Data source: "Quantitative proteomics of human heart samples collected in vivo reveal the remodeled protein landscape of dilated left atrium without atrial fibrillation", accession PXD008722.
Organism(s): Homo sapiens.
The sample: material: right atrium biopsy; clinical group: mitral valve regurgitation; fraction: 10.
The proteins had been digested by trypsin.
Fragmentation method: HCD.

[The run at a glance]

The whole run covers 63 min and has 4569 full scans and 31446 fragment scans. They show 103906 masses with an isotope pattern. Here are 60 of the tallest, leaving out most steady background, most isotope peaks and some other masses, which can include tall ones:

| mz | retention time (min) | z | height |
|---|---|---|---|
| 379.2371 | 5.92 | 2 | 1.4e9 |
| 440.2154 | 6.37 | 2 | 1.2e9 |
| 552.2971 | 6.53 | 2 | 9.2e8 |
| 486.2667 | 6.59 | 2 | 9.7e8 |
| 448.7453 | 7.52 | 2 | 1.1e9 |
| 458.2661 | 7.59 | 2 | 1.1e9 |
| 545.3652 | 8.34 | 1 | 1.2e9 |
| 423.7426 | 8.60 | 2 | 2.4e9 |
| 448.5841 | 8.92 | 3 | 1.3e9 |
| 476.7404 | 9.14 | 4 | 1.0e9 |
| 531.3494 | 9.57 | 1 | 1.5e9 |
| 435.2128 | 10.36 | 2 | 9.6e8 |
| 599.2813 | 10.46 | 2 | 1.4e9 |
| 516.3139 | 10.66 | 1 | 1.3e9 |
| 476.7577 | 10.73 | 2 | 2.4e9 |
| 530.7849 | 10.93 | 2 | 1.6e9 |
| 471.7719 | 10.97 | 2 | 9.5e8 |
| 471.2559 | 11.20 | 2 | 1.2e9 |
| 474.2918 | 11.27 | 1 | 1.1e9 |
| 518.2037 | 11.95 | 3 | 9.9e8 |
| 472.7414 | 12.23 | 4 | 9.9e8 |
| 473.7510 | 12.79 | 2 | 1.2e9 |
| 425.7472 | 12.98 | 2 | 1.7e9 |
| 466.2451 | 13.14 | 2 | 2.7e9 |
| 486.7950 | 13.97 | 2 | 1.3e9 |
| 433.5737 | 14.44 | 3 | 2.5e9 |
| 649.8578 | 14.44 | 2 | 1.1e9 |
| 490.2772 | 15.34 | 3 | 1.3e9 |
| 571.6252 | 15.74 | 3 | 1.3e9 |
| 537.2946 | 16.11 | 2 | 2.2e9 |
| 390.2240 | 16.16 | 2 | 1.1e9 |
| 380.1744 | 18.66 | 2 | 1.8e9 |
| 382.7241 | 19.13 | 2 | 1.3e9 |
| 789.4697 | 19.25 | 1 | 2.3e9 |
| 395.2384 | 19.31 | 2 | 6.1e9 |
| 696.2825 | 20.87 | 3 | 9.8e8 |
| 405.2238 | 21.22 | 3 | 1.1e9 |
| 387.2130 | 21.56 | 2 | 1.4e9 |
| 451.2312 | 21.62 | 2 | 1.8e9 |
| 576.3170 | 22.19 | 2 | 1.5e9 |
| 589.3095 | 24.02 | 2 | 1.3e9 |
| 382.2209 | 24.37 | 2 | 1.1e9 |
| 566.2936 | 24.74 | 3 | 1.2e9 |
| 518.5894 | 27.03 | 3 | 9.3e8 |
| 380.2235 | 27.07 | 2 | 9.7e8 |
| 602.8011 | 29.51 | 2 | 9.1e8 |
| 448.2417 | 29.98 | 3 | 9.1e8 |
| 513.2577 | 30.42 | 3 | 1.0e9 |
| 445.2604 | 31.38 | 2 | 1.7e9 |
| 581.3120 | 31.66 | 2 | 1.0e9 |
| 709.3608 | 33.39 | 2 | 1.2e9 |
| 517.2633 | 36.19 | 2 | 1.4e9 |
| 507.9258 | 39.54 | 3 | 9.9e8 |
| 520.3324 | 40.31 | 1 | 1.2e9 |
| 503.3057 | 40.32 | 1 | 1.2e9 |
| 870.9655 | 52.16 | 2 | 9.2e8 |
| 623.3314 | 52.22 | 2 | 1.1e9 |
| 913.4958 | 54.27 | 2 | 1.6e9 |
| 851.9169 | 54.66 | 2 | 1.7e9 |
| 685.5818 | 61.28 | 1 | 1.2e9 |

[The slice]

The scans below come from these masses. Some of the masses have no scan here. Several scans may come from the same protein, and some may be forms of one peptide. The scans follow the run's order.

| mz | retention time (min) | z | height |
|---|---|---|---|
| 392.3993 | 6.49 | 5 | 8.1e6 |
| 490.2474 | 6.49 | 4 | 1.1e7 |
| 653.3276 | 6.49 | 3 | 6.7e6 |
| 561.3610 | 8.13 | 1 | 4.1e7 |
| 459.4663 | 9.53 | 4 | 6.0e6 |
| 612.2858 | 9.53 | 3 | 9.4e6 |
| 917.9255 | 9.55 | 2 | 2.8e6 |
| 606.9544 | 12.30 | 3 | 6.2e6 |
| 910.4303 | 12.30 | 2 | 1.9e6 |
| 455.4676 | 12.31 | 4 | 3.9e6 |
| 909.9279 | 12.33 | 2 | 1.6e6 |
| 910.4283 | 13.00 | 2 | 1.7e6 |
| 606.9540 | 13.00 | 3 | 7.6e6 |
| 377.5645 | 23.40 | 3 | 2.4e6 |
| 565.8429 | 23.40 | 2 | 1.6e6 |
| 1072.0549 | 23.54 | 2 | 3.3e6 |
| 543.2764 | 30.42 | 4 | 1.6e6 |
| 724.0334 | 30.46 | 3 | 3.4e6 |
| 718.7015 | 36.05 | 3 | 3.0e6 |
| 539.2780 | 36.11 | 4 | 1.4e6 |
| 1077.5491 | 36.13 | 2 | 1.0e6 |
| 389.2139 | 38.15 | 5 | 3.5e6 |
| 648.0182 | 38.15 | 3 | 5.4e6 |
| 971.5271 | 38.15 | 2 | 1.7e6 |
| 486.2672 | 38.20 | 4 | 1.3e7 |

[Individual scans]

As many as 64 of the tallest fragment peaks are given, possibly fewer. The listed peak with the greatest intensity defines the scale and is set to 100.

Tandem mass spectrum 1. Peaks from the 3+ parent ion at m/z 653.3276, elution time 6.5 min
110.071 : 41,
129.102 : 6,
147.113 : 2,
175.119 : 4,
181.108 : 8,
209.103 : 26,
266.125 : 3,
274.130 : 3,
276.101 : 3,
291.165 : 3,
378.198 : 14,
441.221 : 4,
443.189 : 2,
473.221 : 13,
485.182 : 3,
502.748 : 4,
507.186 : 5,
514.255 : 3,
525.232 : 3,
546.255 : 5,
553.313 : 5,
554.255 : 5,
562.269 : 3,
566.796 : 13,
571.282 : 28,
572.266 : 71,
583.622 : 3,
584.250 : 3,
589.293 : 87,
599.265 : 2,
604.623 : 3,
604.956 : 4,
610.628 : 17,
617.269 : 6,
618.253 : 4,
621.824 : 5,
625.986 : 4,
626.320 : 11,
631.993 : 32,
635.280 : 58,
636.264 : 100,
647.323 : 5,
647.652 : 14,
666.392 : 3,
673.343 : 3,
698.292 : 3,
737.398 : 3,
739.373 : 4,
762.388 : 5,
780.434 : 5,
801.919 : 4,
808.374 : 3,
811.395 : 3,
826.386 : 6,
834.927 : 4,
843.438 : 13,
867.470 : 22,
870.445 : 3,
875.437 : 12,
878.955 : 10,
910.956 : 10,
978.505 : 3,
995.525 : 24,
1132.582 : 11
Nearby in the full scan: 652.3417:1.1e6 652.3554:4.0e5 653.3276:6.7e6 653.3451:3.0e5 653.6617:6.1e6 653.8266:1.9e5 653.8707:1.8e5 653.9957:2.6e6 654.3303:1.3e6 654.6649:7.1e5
Identified fragments: immonium H at 110.071, y1-H2O at 129.102, y1 at 147.113, a2 at 181.108, b2 at 209.103, b8-H2O(2+) at 473.221, b4 at 485.182, b9(2+) at 546.255, y4 at 553.313, y9(2+) at 566.796, b5 at 584.250, precursor-CH4SO(3+) at 631.993, precursor-H2O(3+) at 647.323, precursor-NH3(3+) at 647.652, y5 at 666.392, b6 at 698.292, y12(2+) at 737.398, b7-CH4SO at 762.388, y6 at 780.434, y13(2+) at 801.919, b7-H2O at 808.374, b7 at 826.386, y14-CH4SO(2+) at 843.438, y7 at 867.470, y14(2+) at 875.437, y15-CH4SO(2+) at 878.955, y15(2+) at 910.956, y8-NH3 at 978.505, y8 at 995.525, y9 at 1132.582
Best match: HAM(+15.99)EVNKHQSNISYRK - very strong, 99%
Protein: Nebulette (NEBL, O76041)

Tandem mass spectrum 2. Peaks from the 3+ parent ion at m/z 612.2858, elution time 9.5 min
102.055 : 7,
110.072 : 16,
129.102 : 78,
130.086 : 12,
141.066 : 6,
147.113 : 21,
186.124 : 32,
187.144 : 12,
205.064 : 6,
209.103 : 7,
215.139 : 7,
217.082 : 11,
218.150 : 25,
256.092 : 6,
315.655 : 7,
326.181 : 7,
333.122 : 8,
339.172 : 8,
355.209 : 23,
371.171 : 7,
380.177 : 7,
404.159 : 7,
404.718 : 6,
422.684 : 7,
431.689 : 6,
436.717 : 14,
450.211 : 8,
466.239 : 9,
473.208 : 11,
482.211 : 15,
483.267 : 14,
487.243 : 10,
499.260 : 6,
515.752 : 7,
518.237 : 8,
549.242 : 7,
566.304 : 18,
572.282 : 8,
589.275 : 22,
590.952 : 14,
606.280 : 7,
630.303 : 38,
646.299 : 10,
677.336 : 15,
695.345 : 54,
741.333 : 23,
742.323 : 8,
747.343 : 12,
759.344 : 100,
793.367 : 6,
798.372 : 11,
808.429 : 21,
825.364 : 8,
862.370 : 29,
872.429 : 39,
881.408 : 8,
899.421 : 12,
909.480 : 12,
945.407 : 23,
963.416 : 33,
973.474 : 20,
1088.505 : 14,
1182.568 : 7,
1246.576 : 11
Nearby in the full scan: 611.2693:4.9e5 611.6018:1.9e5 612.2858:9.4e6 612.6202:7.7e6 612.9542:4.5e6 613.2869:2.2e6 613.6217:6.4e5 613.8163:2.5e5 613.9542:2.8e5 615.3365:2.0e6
Identified fragments: immonium E at 102.055, immonium H at 110.072, y1-H2O at 129.102, y1-NH3 at 130.086, y1 at 147.113, b2 at 186.124, TL-CO internal at 187.144, GM(+15.99) internal at 205.064, HA internal at 209.103, TL internal at 215.139, TD internal at 217.082, y2 at 218.150, y5(2+) at 315.655, b4-CH4SO at 326.181, GM(+15.99)Q internal at 333.122, y3 at 355.209, y6-H2O(2+) at 371.171, y6(2+) at 380.177, GM(+15.99)QA internal at 404.159, y7-CH4SO(2+) at 404.718, b9-H2O(2+) at 422.684, b9(2+) at 431.689, y7(2+) at 436.717, y4-NH3 at 466.239, b10-H2O(2+) at 473.208, b10(2+) at 482.211, y4 at 483.267, y8(2+) at 487.243, b5 at 518.237, y5-CH4SO at 566.304, b6 at 589.275, precursor-CH4SO(3+) at 590.952, precursor-H2O(3+) at 606.280, y5 at 630.303, b7 at 646.299, y6-CH4SO at 695.345, y6-H2O at 741.333, y6-NH3 at 742.323, b8 at 747.343, y6 at 759.344, y15-CH4SO(2+) at 793.367, b9-CH4SO at 798.372, y7-CH4SO at 808.429, y15(2+) at 825.364, b9 at 862.370, y7 at 872.429, b10-CH4SO at 899.421, y8-CH4SO at 909.480, b10-H2O at 945.407, b10 at 963.416, y8 at 973.474, y9 at 1088.505, y11-CH4SO at 1182.568, y11 at 1246.576
Best match: GKGM(+15.99)QAGTDTLEM(+15.99)QHAK - very strong, 99%
Protein: Nebulette (NEBL, O76041)

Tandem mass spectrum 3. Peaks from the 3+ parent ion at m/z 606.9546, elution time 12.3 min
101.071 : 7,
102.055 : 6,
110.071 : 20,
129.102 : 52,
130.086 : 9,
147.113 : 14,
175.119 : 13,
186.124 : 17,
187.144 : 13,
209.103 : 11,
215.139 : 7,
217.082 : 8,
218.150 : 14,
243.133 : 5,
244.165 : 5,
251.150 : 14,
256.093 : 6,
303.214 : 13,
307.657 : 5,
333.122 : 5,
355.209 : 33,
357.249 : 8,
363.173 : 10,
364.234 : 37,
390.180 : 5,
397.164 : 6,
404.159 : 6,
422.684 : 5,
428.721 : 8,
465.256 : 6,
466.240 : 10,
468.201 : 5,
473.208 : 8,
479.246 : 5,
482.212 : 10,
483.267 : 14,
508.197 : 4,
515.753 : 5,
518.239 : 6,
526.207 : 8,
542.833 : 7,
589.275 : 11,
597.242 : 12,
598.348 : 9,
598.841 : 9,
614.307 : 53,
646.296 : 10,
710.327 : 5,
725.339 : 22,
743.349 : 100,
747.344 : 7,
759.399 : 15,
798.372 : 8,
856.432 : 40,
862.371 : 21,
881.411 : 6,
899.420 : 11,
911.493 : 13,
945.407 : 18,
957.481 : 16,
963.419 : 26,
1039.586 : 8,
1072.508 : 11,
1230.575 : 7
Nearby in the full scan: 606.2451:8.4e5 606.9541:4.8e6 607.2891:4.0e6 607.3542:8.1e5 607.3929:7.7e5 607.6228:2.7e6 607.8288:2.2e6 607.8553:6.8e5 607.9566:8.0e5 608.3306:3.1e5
Relative to scan 2, this peptide measures about 15.99 Da lighter. Shared peaks include scan 2's b8, b9, b10, b10(2+), y1, y2, y3 and y4. Shifted by that mass, divided by the ion's charge: scan 2's y5 to 614.307, y5(2+) to 307.657, y6 to 743.349, y7 to 856.432, y7(2+) to 428.721.
Identified fragments: immonium Q at 101.071, immonium E at 102.055, immonium H at 110.071, y1-H2O at 129.102, y1-NH3 at 130.086, y1 at 147.113, b2 at 186.124, TL-CO internal at 187.144, HA internal at 209.103, TL internal at 215.139, TD internal at 217.082, y2 at 218.150, LE internal at 243.133, y5(2+) at 307.657, GM(+15.99)Q internal at 333.122, y3 at 355.209, y6-H2O(2+) at 363.173, b4 at 390.180, MQH internal at 397.164, GM(+15.99)QA internal at 404.159, b9-H2O(2+) at 422.684, y7(2+) at 428.721, y4-H2O at 465.256, y4-NH3 at 466.240, MQHA internal at 468.201, b10-H2O(2+) at 473.208, y8(2+) at 479.246, b10(2+) at 482.212, y4 at 483.267, b5 at 518.239, EMQH internal at 526.207, b6 at 589.275, y5 at 614.307, b7 at 646.296, y6-H2O at 725.339, y6 at 743.349, b8 at 747.344, b9-CH4SO at 798.372, y7 at 856.432, b9 at 862.371, y16(2+) at 881.411, b10-CH4SO at 899.420, b10-H2O at 945.407, y8 at 957.481, b10 at 963.419, y9 at 1072.508, y11 at 1230.575
Best match: GKGM(+15.99)QAGTDTLEMQHAK - very strong, 99%
Protein: Nebulette (NEBL, O76041)

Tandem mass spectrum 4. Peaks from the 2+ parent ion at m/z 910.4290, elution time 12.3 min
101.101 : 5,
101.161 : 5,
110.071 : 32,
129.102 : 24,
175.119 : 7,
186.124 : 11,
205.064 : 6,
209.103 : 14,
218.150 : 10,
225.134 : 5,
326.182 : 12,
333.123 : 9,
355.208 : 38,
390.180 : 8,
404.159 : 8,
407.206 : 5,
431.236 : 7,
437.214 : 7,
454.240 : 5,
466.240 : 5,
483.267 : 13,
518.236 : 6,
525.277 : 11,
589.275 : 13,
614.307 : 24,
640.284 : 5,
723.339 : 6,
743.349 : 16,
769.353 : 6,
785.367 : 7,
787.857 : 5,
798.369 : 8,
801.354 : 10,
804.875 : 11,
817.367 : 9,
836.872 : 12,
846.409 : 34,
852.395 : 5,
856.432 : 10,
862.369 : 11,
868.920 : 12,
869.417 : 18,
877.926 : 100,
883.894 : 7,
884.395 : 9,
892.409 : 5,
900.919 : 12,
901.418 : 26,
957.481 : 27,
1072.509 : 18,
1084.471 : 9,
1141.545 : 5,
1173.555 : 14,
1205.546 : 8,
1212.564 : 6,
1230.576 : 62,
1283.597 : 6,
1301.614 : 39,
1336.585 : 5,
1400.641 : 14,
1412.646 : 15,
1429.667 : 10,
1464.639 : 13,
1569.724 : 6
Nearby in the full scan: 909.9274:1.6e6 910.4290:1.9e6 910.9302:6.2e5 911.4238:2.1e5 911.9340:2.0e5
Identified fragments: immonium H at 110.071, y1-H2O at 129.102, b2 at 186.124, GM(+15.99) internal at 205.064, HA internal at 209.103, y2 at 218.150, b3-H2O at 225.134, b4-CH4SO at 326.182, GM(+15.99)Q internal at 333.123, y3 at 355.208, b4 at 390.180, GM(+15.99)QA internal at 404.159, b5-CH4SO at 454.240, y4-NH3 at 466.240, y4 at 483.267, b5 at 518.236, b6-CH4SO at 525.277, b6 at 589.275, y5 at 614.307, y6 at 743.349, y15-CH4SO(2+) at 785.367, b9-CH4SO at 798.369, b15(2+) at 801.354, y15(2+) at 817.367, b16(2+) at 836.872, y7 at 856.432, b9 at 862.369, precursor-CH4SO(2+) at 877.926, precursor-H2O(2+) at 900.919, precursor-NH3(2+) at 901.418, y8 at 957.481, y9 at 1072.509, b12-CH4SO at 1141.545, y10 at 1173.555, b12 at 1205.546, y11-H2O at 1212.564, y11 at 1230.576, y12-H2O at 1283.597, y12 at 1301.614, b13 at 1336.585, b14-CH4SO at 1400.641, y13-NH3 at 1412.646, y13 at 1429.667, b14 at 1464.639, y15-CH4SO at 1569.724
Best match: GKGM(+15.99)QAGTDTLEMQHAK as its M+1 isotope - very strong, 99%
Protein: Nebulette (NEBL, O76041)

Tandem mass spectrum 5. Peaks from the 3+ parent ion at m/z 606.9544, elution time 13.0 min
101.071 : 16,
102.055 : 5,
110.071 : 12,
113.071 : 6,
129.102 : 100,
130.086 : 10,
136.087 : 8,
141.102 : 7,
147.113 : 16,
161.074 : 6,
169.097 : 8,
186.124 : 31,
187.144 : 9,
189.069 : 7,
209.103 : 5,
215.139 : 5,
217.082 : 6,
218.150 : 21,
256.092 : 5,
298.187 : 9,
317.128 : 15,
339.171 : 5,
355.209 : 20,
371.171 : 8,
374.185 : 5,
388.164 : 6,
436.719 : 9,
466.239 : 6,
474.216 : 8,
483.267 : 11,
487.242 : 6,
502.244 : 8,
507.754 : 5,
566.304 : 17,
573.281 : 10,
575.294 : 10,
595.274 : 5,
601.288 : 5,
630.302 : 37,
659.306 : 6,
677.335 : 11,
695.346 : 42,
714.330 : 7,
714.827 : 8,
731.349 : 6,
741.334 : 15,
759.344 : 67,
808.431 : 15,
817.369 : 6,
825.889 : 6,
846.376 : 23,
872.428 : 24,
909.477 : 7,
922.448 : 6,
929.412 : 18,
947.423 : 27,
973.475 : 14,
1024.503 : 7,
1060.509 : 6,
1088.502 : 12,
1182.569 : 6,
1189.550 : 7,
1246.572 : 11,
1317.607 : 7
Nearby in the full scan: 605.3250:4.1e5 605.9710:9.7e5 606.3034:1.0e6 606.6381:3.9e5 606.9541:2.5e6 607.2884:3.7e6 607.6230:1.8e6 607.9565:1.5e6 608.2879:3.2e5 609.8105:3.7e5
Same precursor as scan 3. A modification may sit on another residue here, which would move the fragments between the two sites. The peaks in common include that scan's b2, y1, y2, y3 and y4.
Identified fragments: immonium Q at 101.071, immonium E at 102.055, immonium H at 110.071, b3-H2O(2+) at 113.071, y1-H2O at 129.102, y1-NH3 at 130.086, y1 at 147.113, GM-CO internal at 161.074, b2-NH3 at 169.097, b2 at 186.124, TL-CO internal at 187.144, GM internal at 189.069, HA internal at 209.103, TL internal at 215.139, TD internal at 217.082, y2 at 218.150, GMQ internal at 317.128, y3 at 355.209, y6-H2O(2+) at 371.171, b4 at 374.185, GMQA internal at 388.164, y7(2+) at 436.719, y4-NH3 at 466.239, b10(2+) at 474.216, y4 at 483.267, y8(2+) at 487.242, b5 at 502.244, y5-CH4SO at 566.304, b6 at 573.281, b12(2+) at 595.274, b7 at 630.302, y12(2+) at 659.306, y6-CH4SO at 695.346, y13-NH3(2+) at 714.827, b8 at 731.349, y6-H2O at 741.334, y6 at 759.344, y7-CH4SO at 808.431, y15(2+) at 817.369, b9 at 846.376, y7 at 872.428, y8-CH4SO at 909.477, b10-H2O at 929.412, b10 at 947.423, y8 at 973.475, y9-CH4SO at 1024.503, b11 at 1060.509, y9 at 1088.502, y11-CH4SO at 1182.569, b12 at 1189.550, y11 at 1246.572, y12 at 1317.607
Best match: GKGMQAGTDTLEM(+15.99)QHAK - very strong, 99%
Protein: Nebulette (NEBL, O76041)

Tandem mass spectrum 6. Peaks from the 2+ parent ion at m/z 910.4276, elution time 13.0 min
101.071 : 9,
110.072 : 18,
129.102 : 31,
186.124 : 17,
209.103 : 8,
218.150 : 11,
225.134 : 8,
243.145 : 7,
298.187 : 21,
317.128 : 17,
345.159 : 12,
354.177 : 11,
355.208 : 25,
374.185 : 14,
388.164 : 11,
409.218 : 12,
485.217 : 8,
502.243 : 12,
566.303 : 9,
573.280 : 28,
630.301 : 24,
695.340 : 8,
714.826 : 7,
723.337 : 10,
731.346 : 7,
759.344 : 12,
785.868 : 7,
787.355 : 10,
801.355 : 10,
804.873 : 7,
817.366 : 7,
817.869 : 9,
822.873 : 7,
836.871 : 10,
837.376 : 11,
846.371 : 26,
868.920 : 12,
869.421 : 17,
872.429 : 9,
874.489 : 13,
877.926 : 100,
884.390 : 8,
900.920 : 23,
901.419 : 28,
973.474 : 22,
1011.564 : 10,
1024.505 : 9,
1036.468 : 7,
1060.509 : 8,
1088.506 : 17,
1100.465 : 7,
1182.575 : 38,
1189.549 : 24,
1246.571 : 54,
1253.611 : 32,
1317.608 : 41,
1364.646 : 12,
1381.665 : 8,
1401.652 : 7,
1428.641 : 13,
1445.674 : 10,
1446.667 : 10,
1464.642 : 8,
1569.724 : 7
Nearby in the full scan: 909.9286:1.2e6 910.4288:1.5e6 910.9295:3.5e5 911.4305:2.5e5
Identified fragments: immonium Q at 101.071, immonium H at 110.072, y1-H2O at 129.102, b2 at 186.124, HA internal at 209.103, y2 at 218.150, b3-H2O at 225.134, b3 at 243.145, GMQ internal at 317.128, y3 at 355.208, b4 at 374.185, GMQA internal at 388.164, b5-NH3 at 485.217, b5 at 502.243, y5-CH4SO at 566.303, b6 at 573.280, b7 at 630.301, y13-NH3(2+) at 714.826, y13(2+) at 723.337, b8 at 731.346, y6 at 759.344, b15(2+) at 801.355, y15(2+) at 817.366, y15(2+) iso1 at 817.869, b16(2+) at 836.871, b16(2+) iso1 at 837.376, b9 at 846.371, y7 at 872.429, precursor-CH4SO(2+) at 877.926, precursor-H2O(2+) at 900.920, precursor-NH3(2+) at 901.419, y8 at 973.474, y9-CH4SO at 1024.505, b11 at 1060.509, y9 at 1088.506, y11-CH4SO at 1182.575, b12 at 1189.549, y11 at 1246.571, y12-CH4SO at 1253.611, y12 at 1317.608, y13-CH4SO at 1381.665, y13-NH3 at 1428.641, y13 at 1445.674, y13 iso1 at 1446.667, b14 at 1464.642, y15-CH4SO at 1569.724
Best match: GKGMQAGTDTLEM(+15.99)QHAK as its M+1 isotope - very strong, 99%
Protein: Nebulette (NEBL, O76041)

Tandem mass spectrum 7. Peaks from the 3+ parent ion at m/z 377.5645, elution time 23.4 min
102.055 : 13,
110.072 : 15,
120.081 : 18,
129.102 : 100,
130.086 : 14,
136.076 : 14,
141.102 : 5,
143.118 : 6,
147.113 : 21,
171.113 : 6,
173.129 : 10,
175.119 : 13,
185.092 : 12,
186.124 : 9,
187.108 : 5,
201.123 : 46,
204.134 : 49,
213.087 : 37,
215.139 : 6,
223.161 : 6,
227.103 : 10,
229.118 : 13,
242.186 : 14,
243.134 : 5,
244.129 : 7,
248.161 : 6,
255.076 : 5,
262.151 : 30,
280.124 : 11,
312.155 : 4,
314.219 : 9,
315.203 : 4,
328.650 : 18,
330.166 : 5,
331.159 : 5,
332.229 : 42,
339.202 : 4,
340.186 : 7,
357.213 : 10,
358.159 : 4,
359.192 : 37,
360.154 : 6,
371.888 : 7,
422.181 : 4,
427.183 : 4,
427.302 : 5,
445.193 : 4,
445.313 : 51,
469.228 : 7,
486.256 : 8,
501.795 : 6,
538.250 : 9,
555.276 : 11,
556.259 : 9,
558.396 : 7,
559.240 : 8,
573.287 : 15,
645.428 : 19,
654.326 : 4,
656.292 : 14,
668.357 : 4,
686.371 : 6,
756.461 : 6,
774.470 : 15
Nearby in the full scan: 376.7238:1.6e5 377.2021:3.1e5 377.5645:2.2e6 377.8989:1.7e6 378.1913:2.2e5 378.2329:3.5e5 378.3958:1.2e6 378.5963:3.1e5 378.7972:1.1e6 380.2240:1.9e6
Identified fragments: immonium E at 102.055, y1-H2O at 129.102, y1-NH3 at 130.086, y1 at 147.113, y2-H2O at 186.124, y2-NH3 at 187.108, y2 at 204.134, y4(2+) at 223.161, b2-NH3 at 227.103, b2 at 244.129, LES-H2O internal at 312.155, y3-H2O at 314.219, y3-NH3 at 315.203, LES internal at 330.166, y3 at 332.229, b3-H2O at 339.202, b3-NH3 at 340.186, b3 at 357.213, DLE internal at 358.159, precursor-NH3(3+) at 371.888, y4-H2O at 427.302, DLES internal at 445.193, y4 at 445.313, b4-NH3 at 469.228, b4 at 486.256, y9(2+) at 501.795, b5-H2O at 555.276, b5-NH3 at 556.259, y5 at 558.396, b5 at 573.287, y6 at 645.428, b6-H2O at 668.357, b6 at 686.371, y7-H2O at 756.461, y7 at 774.470
Best match: KDLESIIKGK - very strong, 99%
Protein: Nebulette (NEBL, O76041)

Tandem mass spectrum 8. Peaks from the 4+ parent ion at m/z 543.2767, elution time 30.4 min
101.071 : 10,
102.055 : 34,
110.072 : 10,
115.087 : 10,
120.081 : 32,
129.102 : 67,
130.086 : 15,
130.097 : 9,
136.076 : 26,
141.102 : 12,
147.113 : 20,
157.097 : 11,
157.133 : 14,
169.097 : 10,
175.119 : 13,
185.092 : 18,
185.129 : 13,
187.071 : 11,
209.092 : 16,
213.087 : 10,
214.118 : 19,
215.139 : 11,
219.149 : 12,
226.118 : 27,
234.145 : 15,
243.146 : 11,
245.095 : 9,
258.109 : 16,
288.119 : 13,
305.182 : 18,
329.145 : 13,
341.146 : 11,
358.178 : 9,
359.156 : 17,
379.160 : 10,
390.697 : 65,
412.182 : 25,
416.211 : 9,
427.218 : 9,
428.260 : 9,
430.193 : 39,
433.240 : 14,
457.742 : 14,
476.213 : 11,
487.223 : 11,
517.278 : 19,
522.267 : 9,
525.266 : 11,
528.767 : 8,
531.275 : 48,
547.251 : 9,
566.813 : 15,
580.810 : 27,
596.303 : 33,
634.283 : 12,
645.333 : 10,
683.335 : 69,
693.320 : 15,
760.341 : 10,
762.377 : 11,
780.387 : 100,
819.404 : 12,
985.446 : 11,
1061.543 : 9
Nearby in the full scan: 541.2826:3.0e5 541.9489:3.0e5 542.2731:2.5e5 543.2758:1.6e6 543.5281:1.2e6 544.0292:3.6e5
Identified fragments: immonium Q at 101.071, immonium E at 102.055, immonium F at 120.081, y1-H2O at 129.102, y1-NH3 at 130.086, immonium Y at 136.076, y1 at 147.113, PS-CO internal at 157.097, PS internal at 185.092, b2-NH3 at 226.118, y2 at 234.145, b2 at 243.146, PM(+15.99) internal at 245.095, y3 at 305.182, PM(+15.99)L internal at 358.178, SYQ internal at 379.160, y7(2+) at 390.697, y4-NH3 at 416.211, VETP internal at 427.218, b4 at 428.260, y4 at 433.240, b8(2+) at 457.742, PSYQ internal at 476.213, PM(+15.99)LE internal at 487.223, b9-H2O(2+) at 522.267, b9(2+) at 531.275, PSYQA internal at 547.251, b10(2+) at 580.810, y5 at 596.303, PSYQAS internal at 634.283, b11(2+) at 645.333, y6 at 683.335, y7-H2O at 762.377, y7 at 780.387, b9 at 1061.543
Best match: NKGKPM(+15.99)LEFVETPSYQASK - very strong, 99%
Protein: Nebulette (NEBL, O76041)

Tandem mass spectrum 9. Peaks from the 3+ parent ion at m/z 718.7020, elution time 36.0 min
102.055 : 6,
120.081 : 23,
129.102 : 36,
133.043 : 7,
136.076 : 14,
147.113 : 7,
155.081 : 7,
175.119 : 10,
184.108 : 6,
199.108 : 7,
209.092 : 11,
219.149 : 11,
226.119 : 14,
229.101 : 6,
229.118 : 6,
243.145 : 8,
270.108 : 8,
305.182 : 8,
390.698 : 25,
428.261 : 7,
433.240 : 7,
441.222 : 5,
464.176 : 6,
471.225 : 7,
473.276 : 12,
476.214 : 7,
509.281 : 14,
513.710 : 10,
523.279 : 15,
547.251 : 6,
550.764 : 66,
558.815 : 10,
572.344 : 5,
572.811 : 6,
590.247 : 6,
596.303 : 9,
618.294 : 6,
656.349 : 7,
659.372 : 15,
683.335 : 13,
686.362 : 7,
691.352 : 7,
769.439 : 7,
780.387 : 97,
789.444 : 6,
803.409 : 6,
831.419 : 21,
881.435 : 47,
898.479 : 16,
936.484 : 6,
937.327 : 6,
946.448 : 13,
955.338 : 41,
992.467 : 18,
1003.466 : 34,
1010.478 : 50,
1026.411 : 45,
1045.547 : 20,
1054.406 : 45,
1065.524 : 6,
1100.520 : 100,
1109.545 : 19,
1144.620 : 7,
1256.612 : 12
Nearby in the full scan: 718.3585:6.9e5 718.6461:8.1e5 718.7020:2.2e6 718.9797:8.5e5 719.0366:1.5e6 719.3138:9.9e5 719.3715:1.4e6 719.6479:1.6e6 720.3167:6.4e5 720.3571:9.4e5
Against scan 8, this peptide measures about 15.99 Da lighter. Recurring here: that scan's b4, y1, y3, y4, y5, y6, y7 and y7(2+). Shifted by that mass, divided by the ion's charge: scan 8's b9 to 1045.547, b9(2+) to 523.279, b10(2+) to 572.811.
Identified fragments: immonium E at 102.055, immonium F at 120.081, y1-H2O at 129.102, immonium Y at 136.076, y1 at 147.113, TP internal at 199.108, b2-NH3 at 226.119, PM internal at 229.101, VE internal at 229.118, b2 at 243.145, y3 at 305.182, y7(2+) at 390.698, b4 at 428.261, y4 at 433.240, y8(2+) at 441.222, PMLE internal at 471.225, PSYQ internal at 476.214, b9(2+) at 523.279, PSYQA internal at 547.251, b10(2+) at 572.811, y5 at 596.303, PMLEF internal at 618.294, b6 at 656.349, y6 at 683.335, b7 at 769.439, y7 at 780.387, y8 at 881.435, b8 at 898.479, y9-H2O at 992.467, y9 at 1010.478, b9 at 1045.547, y10 at 1109.545, b10 at 1144.620, y11 at 1256.612
Best match: NKGKPMLEFVETPSYQASK - very strong, 99%
Protein: Nebulette (NEBL, O76041)
Likely also present: EC(+57.02)REYC(+57.02)GVPGDGDEELLR/3 at m/z 718.65, with y1 at 175.119, y5 at 659.372, y7 at 831.419, y8 at 946.448, b7 at 955.338, y9 at 1003.466, b8 at 1054.406, y10 at 1100.520

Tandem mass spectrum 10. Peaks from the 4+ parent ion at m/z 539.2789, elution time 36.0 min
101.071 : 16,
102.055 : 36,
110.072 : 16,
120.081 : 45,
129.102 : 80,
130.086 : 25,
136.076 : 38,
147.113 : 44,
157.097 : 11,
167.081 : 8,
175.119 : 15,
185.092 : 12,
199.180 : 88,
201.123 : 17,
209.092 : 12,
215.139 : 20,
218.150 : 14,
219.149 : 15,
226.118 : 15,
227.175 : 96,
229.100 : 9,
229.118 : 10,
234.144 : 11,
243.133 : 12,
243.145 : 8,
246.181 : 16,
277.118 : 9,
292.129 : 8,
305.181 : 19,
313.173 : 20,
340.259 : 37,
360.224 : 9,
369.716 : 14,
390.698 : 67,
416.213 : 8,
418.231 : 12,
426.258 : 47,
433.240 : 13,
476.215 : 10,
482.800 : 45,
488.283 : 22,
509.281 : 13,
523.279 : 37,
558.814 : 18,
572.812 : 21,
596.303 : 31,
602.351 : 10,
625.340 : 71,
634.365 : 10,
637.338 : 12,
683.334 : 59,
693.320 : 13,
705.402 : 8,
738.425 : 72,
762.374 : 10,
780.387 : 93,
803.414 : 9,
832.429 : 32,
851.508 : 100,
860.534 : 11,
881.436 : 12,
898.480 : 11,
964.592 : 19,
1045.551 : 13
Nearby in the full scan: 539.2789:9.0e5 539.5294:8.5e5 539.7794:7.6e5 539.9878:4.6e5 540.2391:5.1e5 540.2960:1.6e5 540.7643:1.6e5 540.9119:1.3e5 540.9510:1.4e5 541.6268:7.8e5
Same neutral mass as scan 9, in a different charge state and at about the same time. Shared peaks include scan 9's y1, y3, y4, y5, y6, y7, y7(2+) and y8.
Identified fragments: immonium Q at 101.071, immonium E at 102.055, immonium F at 120.081, y1-H2O at 129.102, y1-NH3 at 130.086, immonium Y at 136.076, y1 at 147.113, b2-NH3 at 226.118, y2 at 234.144, b2 at 243.145, y3 at 305.181, y7(2+) at 390.698, y4-NH3 at 416.213, y4 at 433.240, PSYQ internal at 476.215, b9(2+) at 523.279, b10(2+) at 572.812, y5 at 596.303, b11(2+) at 637.338, y6 at 683.334, y7-H2O at 762.374, y7 at 780.387, y8 at 881.436, b8 at 898.480, b9 at 1045.551
Best match: NKGKPMLEFVETPSYQASK - very strong, 99%
Protein: Nebulette (NEBL, O76041)

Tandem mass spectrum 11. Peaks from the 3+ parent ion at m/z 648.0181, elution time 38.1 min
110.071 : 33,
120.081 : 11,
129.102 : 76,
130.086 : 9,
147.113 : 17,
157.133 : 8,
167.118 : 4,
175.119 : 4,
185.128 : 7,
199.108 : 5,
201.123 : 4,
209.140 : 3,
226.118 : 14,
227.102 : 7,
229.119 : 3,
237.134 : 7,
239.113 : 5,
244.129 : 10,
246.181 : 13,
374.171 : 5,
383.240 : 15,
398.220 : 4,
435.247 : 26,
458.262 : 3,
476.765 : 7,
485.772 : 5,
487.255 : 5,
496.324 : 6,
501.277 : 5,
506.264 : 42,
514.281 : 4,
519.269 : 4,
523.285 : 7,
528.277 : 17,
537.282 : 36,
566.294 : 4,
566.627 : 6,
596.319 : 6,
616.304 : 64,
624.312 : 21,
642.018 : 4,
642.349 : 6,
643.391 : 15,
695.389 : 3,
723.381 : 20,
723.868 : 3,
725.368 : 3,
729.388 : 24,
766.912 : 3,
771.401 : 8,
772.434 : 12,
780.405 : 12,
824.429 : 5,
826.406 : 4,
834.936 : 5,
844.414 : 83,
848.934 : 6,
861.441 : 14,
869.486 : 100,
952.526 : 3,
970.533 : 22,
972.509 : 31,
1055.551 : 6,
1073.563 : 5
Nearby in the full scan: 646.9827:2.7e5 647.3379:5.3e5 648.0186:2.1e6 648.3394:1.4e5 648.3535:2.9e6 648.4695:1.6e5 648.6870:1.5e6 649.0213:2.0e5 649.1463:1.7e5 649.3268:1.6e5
Identified fragments: immonium H at 110.071, immonium F at 120.081, y1-H2O at 129.102, y1-NH3 at 130.086, y1 at 147.113, TP internal at 199.108, SL internal at 201.123, HV-CO internal at 209.140, PE internal at 227.102, LD internal at 229.119, HV internal at 237.134, DK internal at 244.129, y2 at 246.181, PEF internal at 374.171, y3 at 383.240, FLH internal at 398.220, y7(2+) at 435.247, LDKT internal at 458.262, y8-H2O(2+) at 476.765, y8(2+) at 485.772, PEFL internal at 487.255, y4 at 496.324, b5 at 501.277, b10-H2O(2+) at 528.277, b10(2+) at 537.282, b6 at 616.304, PEFLH internal at 624.312, precursor-H2O(3+) at 642.018, precursor-H2O(3+) iso1 at 642.349, y5 at 643.391, PEFLHV internal at 723.381, b13(2+) at 723.868, b7 at 729.388, b14-H2O(2+) at 771.401, y6 at 772.434, b14(2+) at 780.405, b8-H2O at 826.406, b8 at 844.414, b15(2+) at 848.934, y7 at 869.486, y8-H2O at 952.526, y8 at 970.533, b9 at 972.509, b10-H2O at 1055.551, b10 at 1073.563
Best match: GRSSLDLDKTPEFLHVK - very strong, 99%
Protein: Nebulette (NEBL, O76041)

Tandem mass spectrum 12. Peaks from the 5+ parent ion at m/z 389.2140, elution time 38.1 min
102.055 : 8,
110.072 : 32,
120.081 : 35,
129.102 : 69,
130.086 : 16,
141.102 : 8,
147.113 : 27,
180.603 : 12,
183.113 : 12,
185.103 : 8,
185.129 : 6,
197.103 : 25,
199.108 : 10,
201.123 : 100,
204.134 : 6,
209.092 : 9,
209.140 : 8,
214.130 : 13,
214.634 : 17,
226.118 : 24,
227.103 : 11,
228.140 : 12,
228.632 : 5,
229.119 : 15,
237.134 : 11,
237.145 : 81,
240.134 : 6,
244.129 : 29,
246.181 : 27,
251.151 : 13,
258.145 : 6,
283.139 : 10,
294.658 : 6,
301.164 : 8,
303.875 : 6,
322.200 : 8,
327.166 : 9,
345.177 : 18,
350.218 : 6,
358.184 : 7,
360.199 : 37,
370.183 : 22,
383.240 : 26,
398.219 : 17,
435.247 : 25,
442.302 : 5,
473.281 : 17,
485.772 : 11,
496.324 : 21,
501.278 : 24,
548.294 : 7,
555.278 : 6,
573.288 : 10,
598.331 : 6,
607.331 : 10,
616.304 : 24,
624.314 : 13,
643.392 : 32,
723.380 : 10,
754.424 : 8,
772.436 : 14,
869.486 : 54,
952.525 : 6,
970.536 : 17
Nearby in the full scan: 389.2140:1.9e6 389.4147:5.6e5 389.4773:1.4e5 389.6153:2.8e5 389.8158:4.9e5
The same neutral mass as scan 11, in a different charge state and at about the same time. Recurring here: that scan's y3, y4, y5, y6, y7, y7(2+), y8 and y8(2+).
Identified fragments: immonium E at 102.055, immonium H at 110.072, immonium F at 120.081, y1-H2O at 129.102, y1-NH3 at 130.086, y1 at 147.113, SL-H2O internal at 183.113, b2-NH3 at 197.103, TP internal at 199.108, SL internal at 201.123, PE-H2O internal at 209.092, HV-CO internal at 209.140, b2 at 214.130, PE internal at 227.103, LD internal at 229.119, HV internal at 237.134, DK internal at 244.129, y2 at 246.181, LH internal at 251.151, b3 at 301.164, y5(2+) at 322.200, DKT-H2O internal at 327.166, DKT internal at 345.177, LHV internal at 350.218, b4-H2O at 370.183, y3 at 383.240, FLH internal at 398.219, y7(2+) at 435.247, a5 at 473.281, y8(2+) at 485.772, y4 at 496.324, b5 at 501.278, y10-H2O(2+) at 598.331, y10(2+) at 607.331, b6 at 616.304, PEFLH internal at 624.314, y5 at 643.392, PEFLHV internal at 723.380, y6-H2O at 754.424, y6 at 772.436, y7 at 869.486, y8-H2O at 952.525, y8 at 970.536
Best match: GRSSLDLDKTPEFLHVK - very strong, 99%
Protein: Nebulette (NEBL, O76041)

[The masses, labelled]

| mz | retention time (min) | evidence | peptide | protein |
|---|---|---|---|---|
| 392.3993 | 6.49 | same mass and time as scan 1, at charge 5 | HAM(+15.99)EVNKHQSNISYRK | NEBL |
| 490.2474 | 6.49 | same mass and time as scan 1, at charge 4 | HAM(+15.99)EVNKHQSNISYRK | NEBL |
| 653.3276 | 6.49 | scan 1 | HAM(+15.99)EVNKHQSNISYRK | NEBL |
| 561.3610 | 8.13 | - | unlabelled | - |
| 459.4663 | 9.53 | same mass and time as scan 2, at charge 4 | GKGM(+15.99)QAGTDTLEM(+15.99)QHAK | NEBL |
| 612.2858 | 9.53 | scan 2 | GKGM(+15.99)QAGTDTLEM(+15.99)QHAK | NEBL |
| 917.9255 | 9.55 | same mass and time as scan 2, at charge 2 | GKGM(+15.99)QAGTDTLEM(+15.99)QHAK | NEBL |
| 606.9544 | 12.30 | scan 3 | GKGM(+15.99)QAGTDTLEMQHAK | NEBL |
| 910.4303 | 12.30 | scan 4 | GKGM(+15.99)QAGTDTLEMQHAK as its M+1 isotope | NEBL |
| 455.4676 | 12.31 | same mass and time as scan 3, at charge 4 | GKGM(+15.99)QAGTDTLEMQHAK | NEBL |
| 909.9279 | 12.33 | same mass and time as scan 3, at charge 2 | GKGM(+15.99)QAGTDTLEMQHAK | NEBL |
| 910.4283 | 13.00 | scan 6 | GKGMQAGTDTLEM(+15.99)QHAK as its M+1 isotope | NEBL |
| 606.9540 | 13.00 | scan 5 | GKGMQAGTDTLEM(+15.99)QHAK | NEBL |
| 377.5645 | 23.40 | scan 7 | KDLESIIKGK | NEBL |
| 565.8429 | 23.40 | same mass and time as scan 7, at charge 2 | KDLESIIKGK | NEBL |
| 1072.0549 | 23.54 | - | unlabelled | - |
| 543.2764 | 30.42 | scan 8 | NKGKPM(+15.99)LEFVETPSYQASK | NEBL |
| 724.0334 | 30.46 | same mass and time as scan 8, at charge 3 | NKGKPM(+15.99)LEFVETPSYQASK | NEBL |
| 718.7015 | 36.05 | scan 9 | NKGKPMLEFVETPSYQASK | NEBL |
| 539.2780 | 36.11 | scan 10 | NKGKPMLEFVETPSYQASK | NEBL |
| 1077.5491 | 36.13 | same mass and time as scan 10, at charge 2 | NKGKPMLEFVETPSYQASK | NEBL |
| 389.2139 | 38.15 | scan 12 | GRSSLDLDKTPEFLHVK | NEBL |
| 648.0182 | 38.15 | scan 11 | GRSSLDLDKTPEFLHVK | NEBL |
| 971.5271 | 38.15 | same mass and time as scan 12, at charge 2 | GRSSLDLDKTPEFLHVK | NEBL |
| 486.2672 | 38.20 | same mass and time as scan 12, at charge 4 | GRSSLDLDKTPEFLHVK | NEBL |

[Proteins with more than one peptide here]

- Scans 1, 2, 3, 4, 5, 6, 7, 8, 9, 10, 11 and 12: 5 peptides of Nebulette (NEBL, O76041). These scans cover residues 150-165, 346-364, 385-401 and 451-475 of its 1014 residues.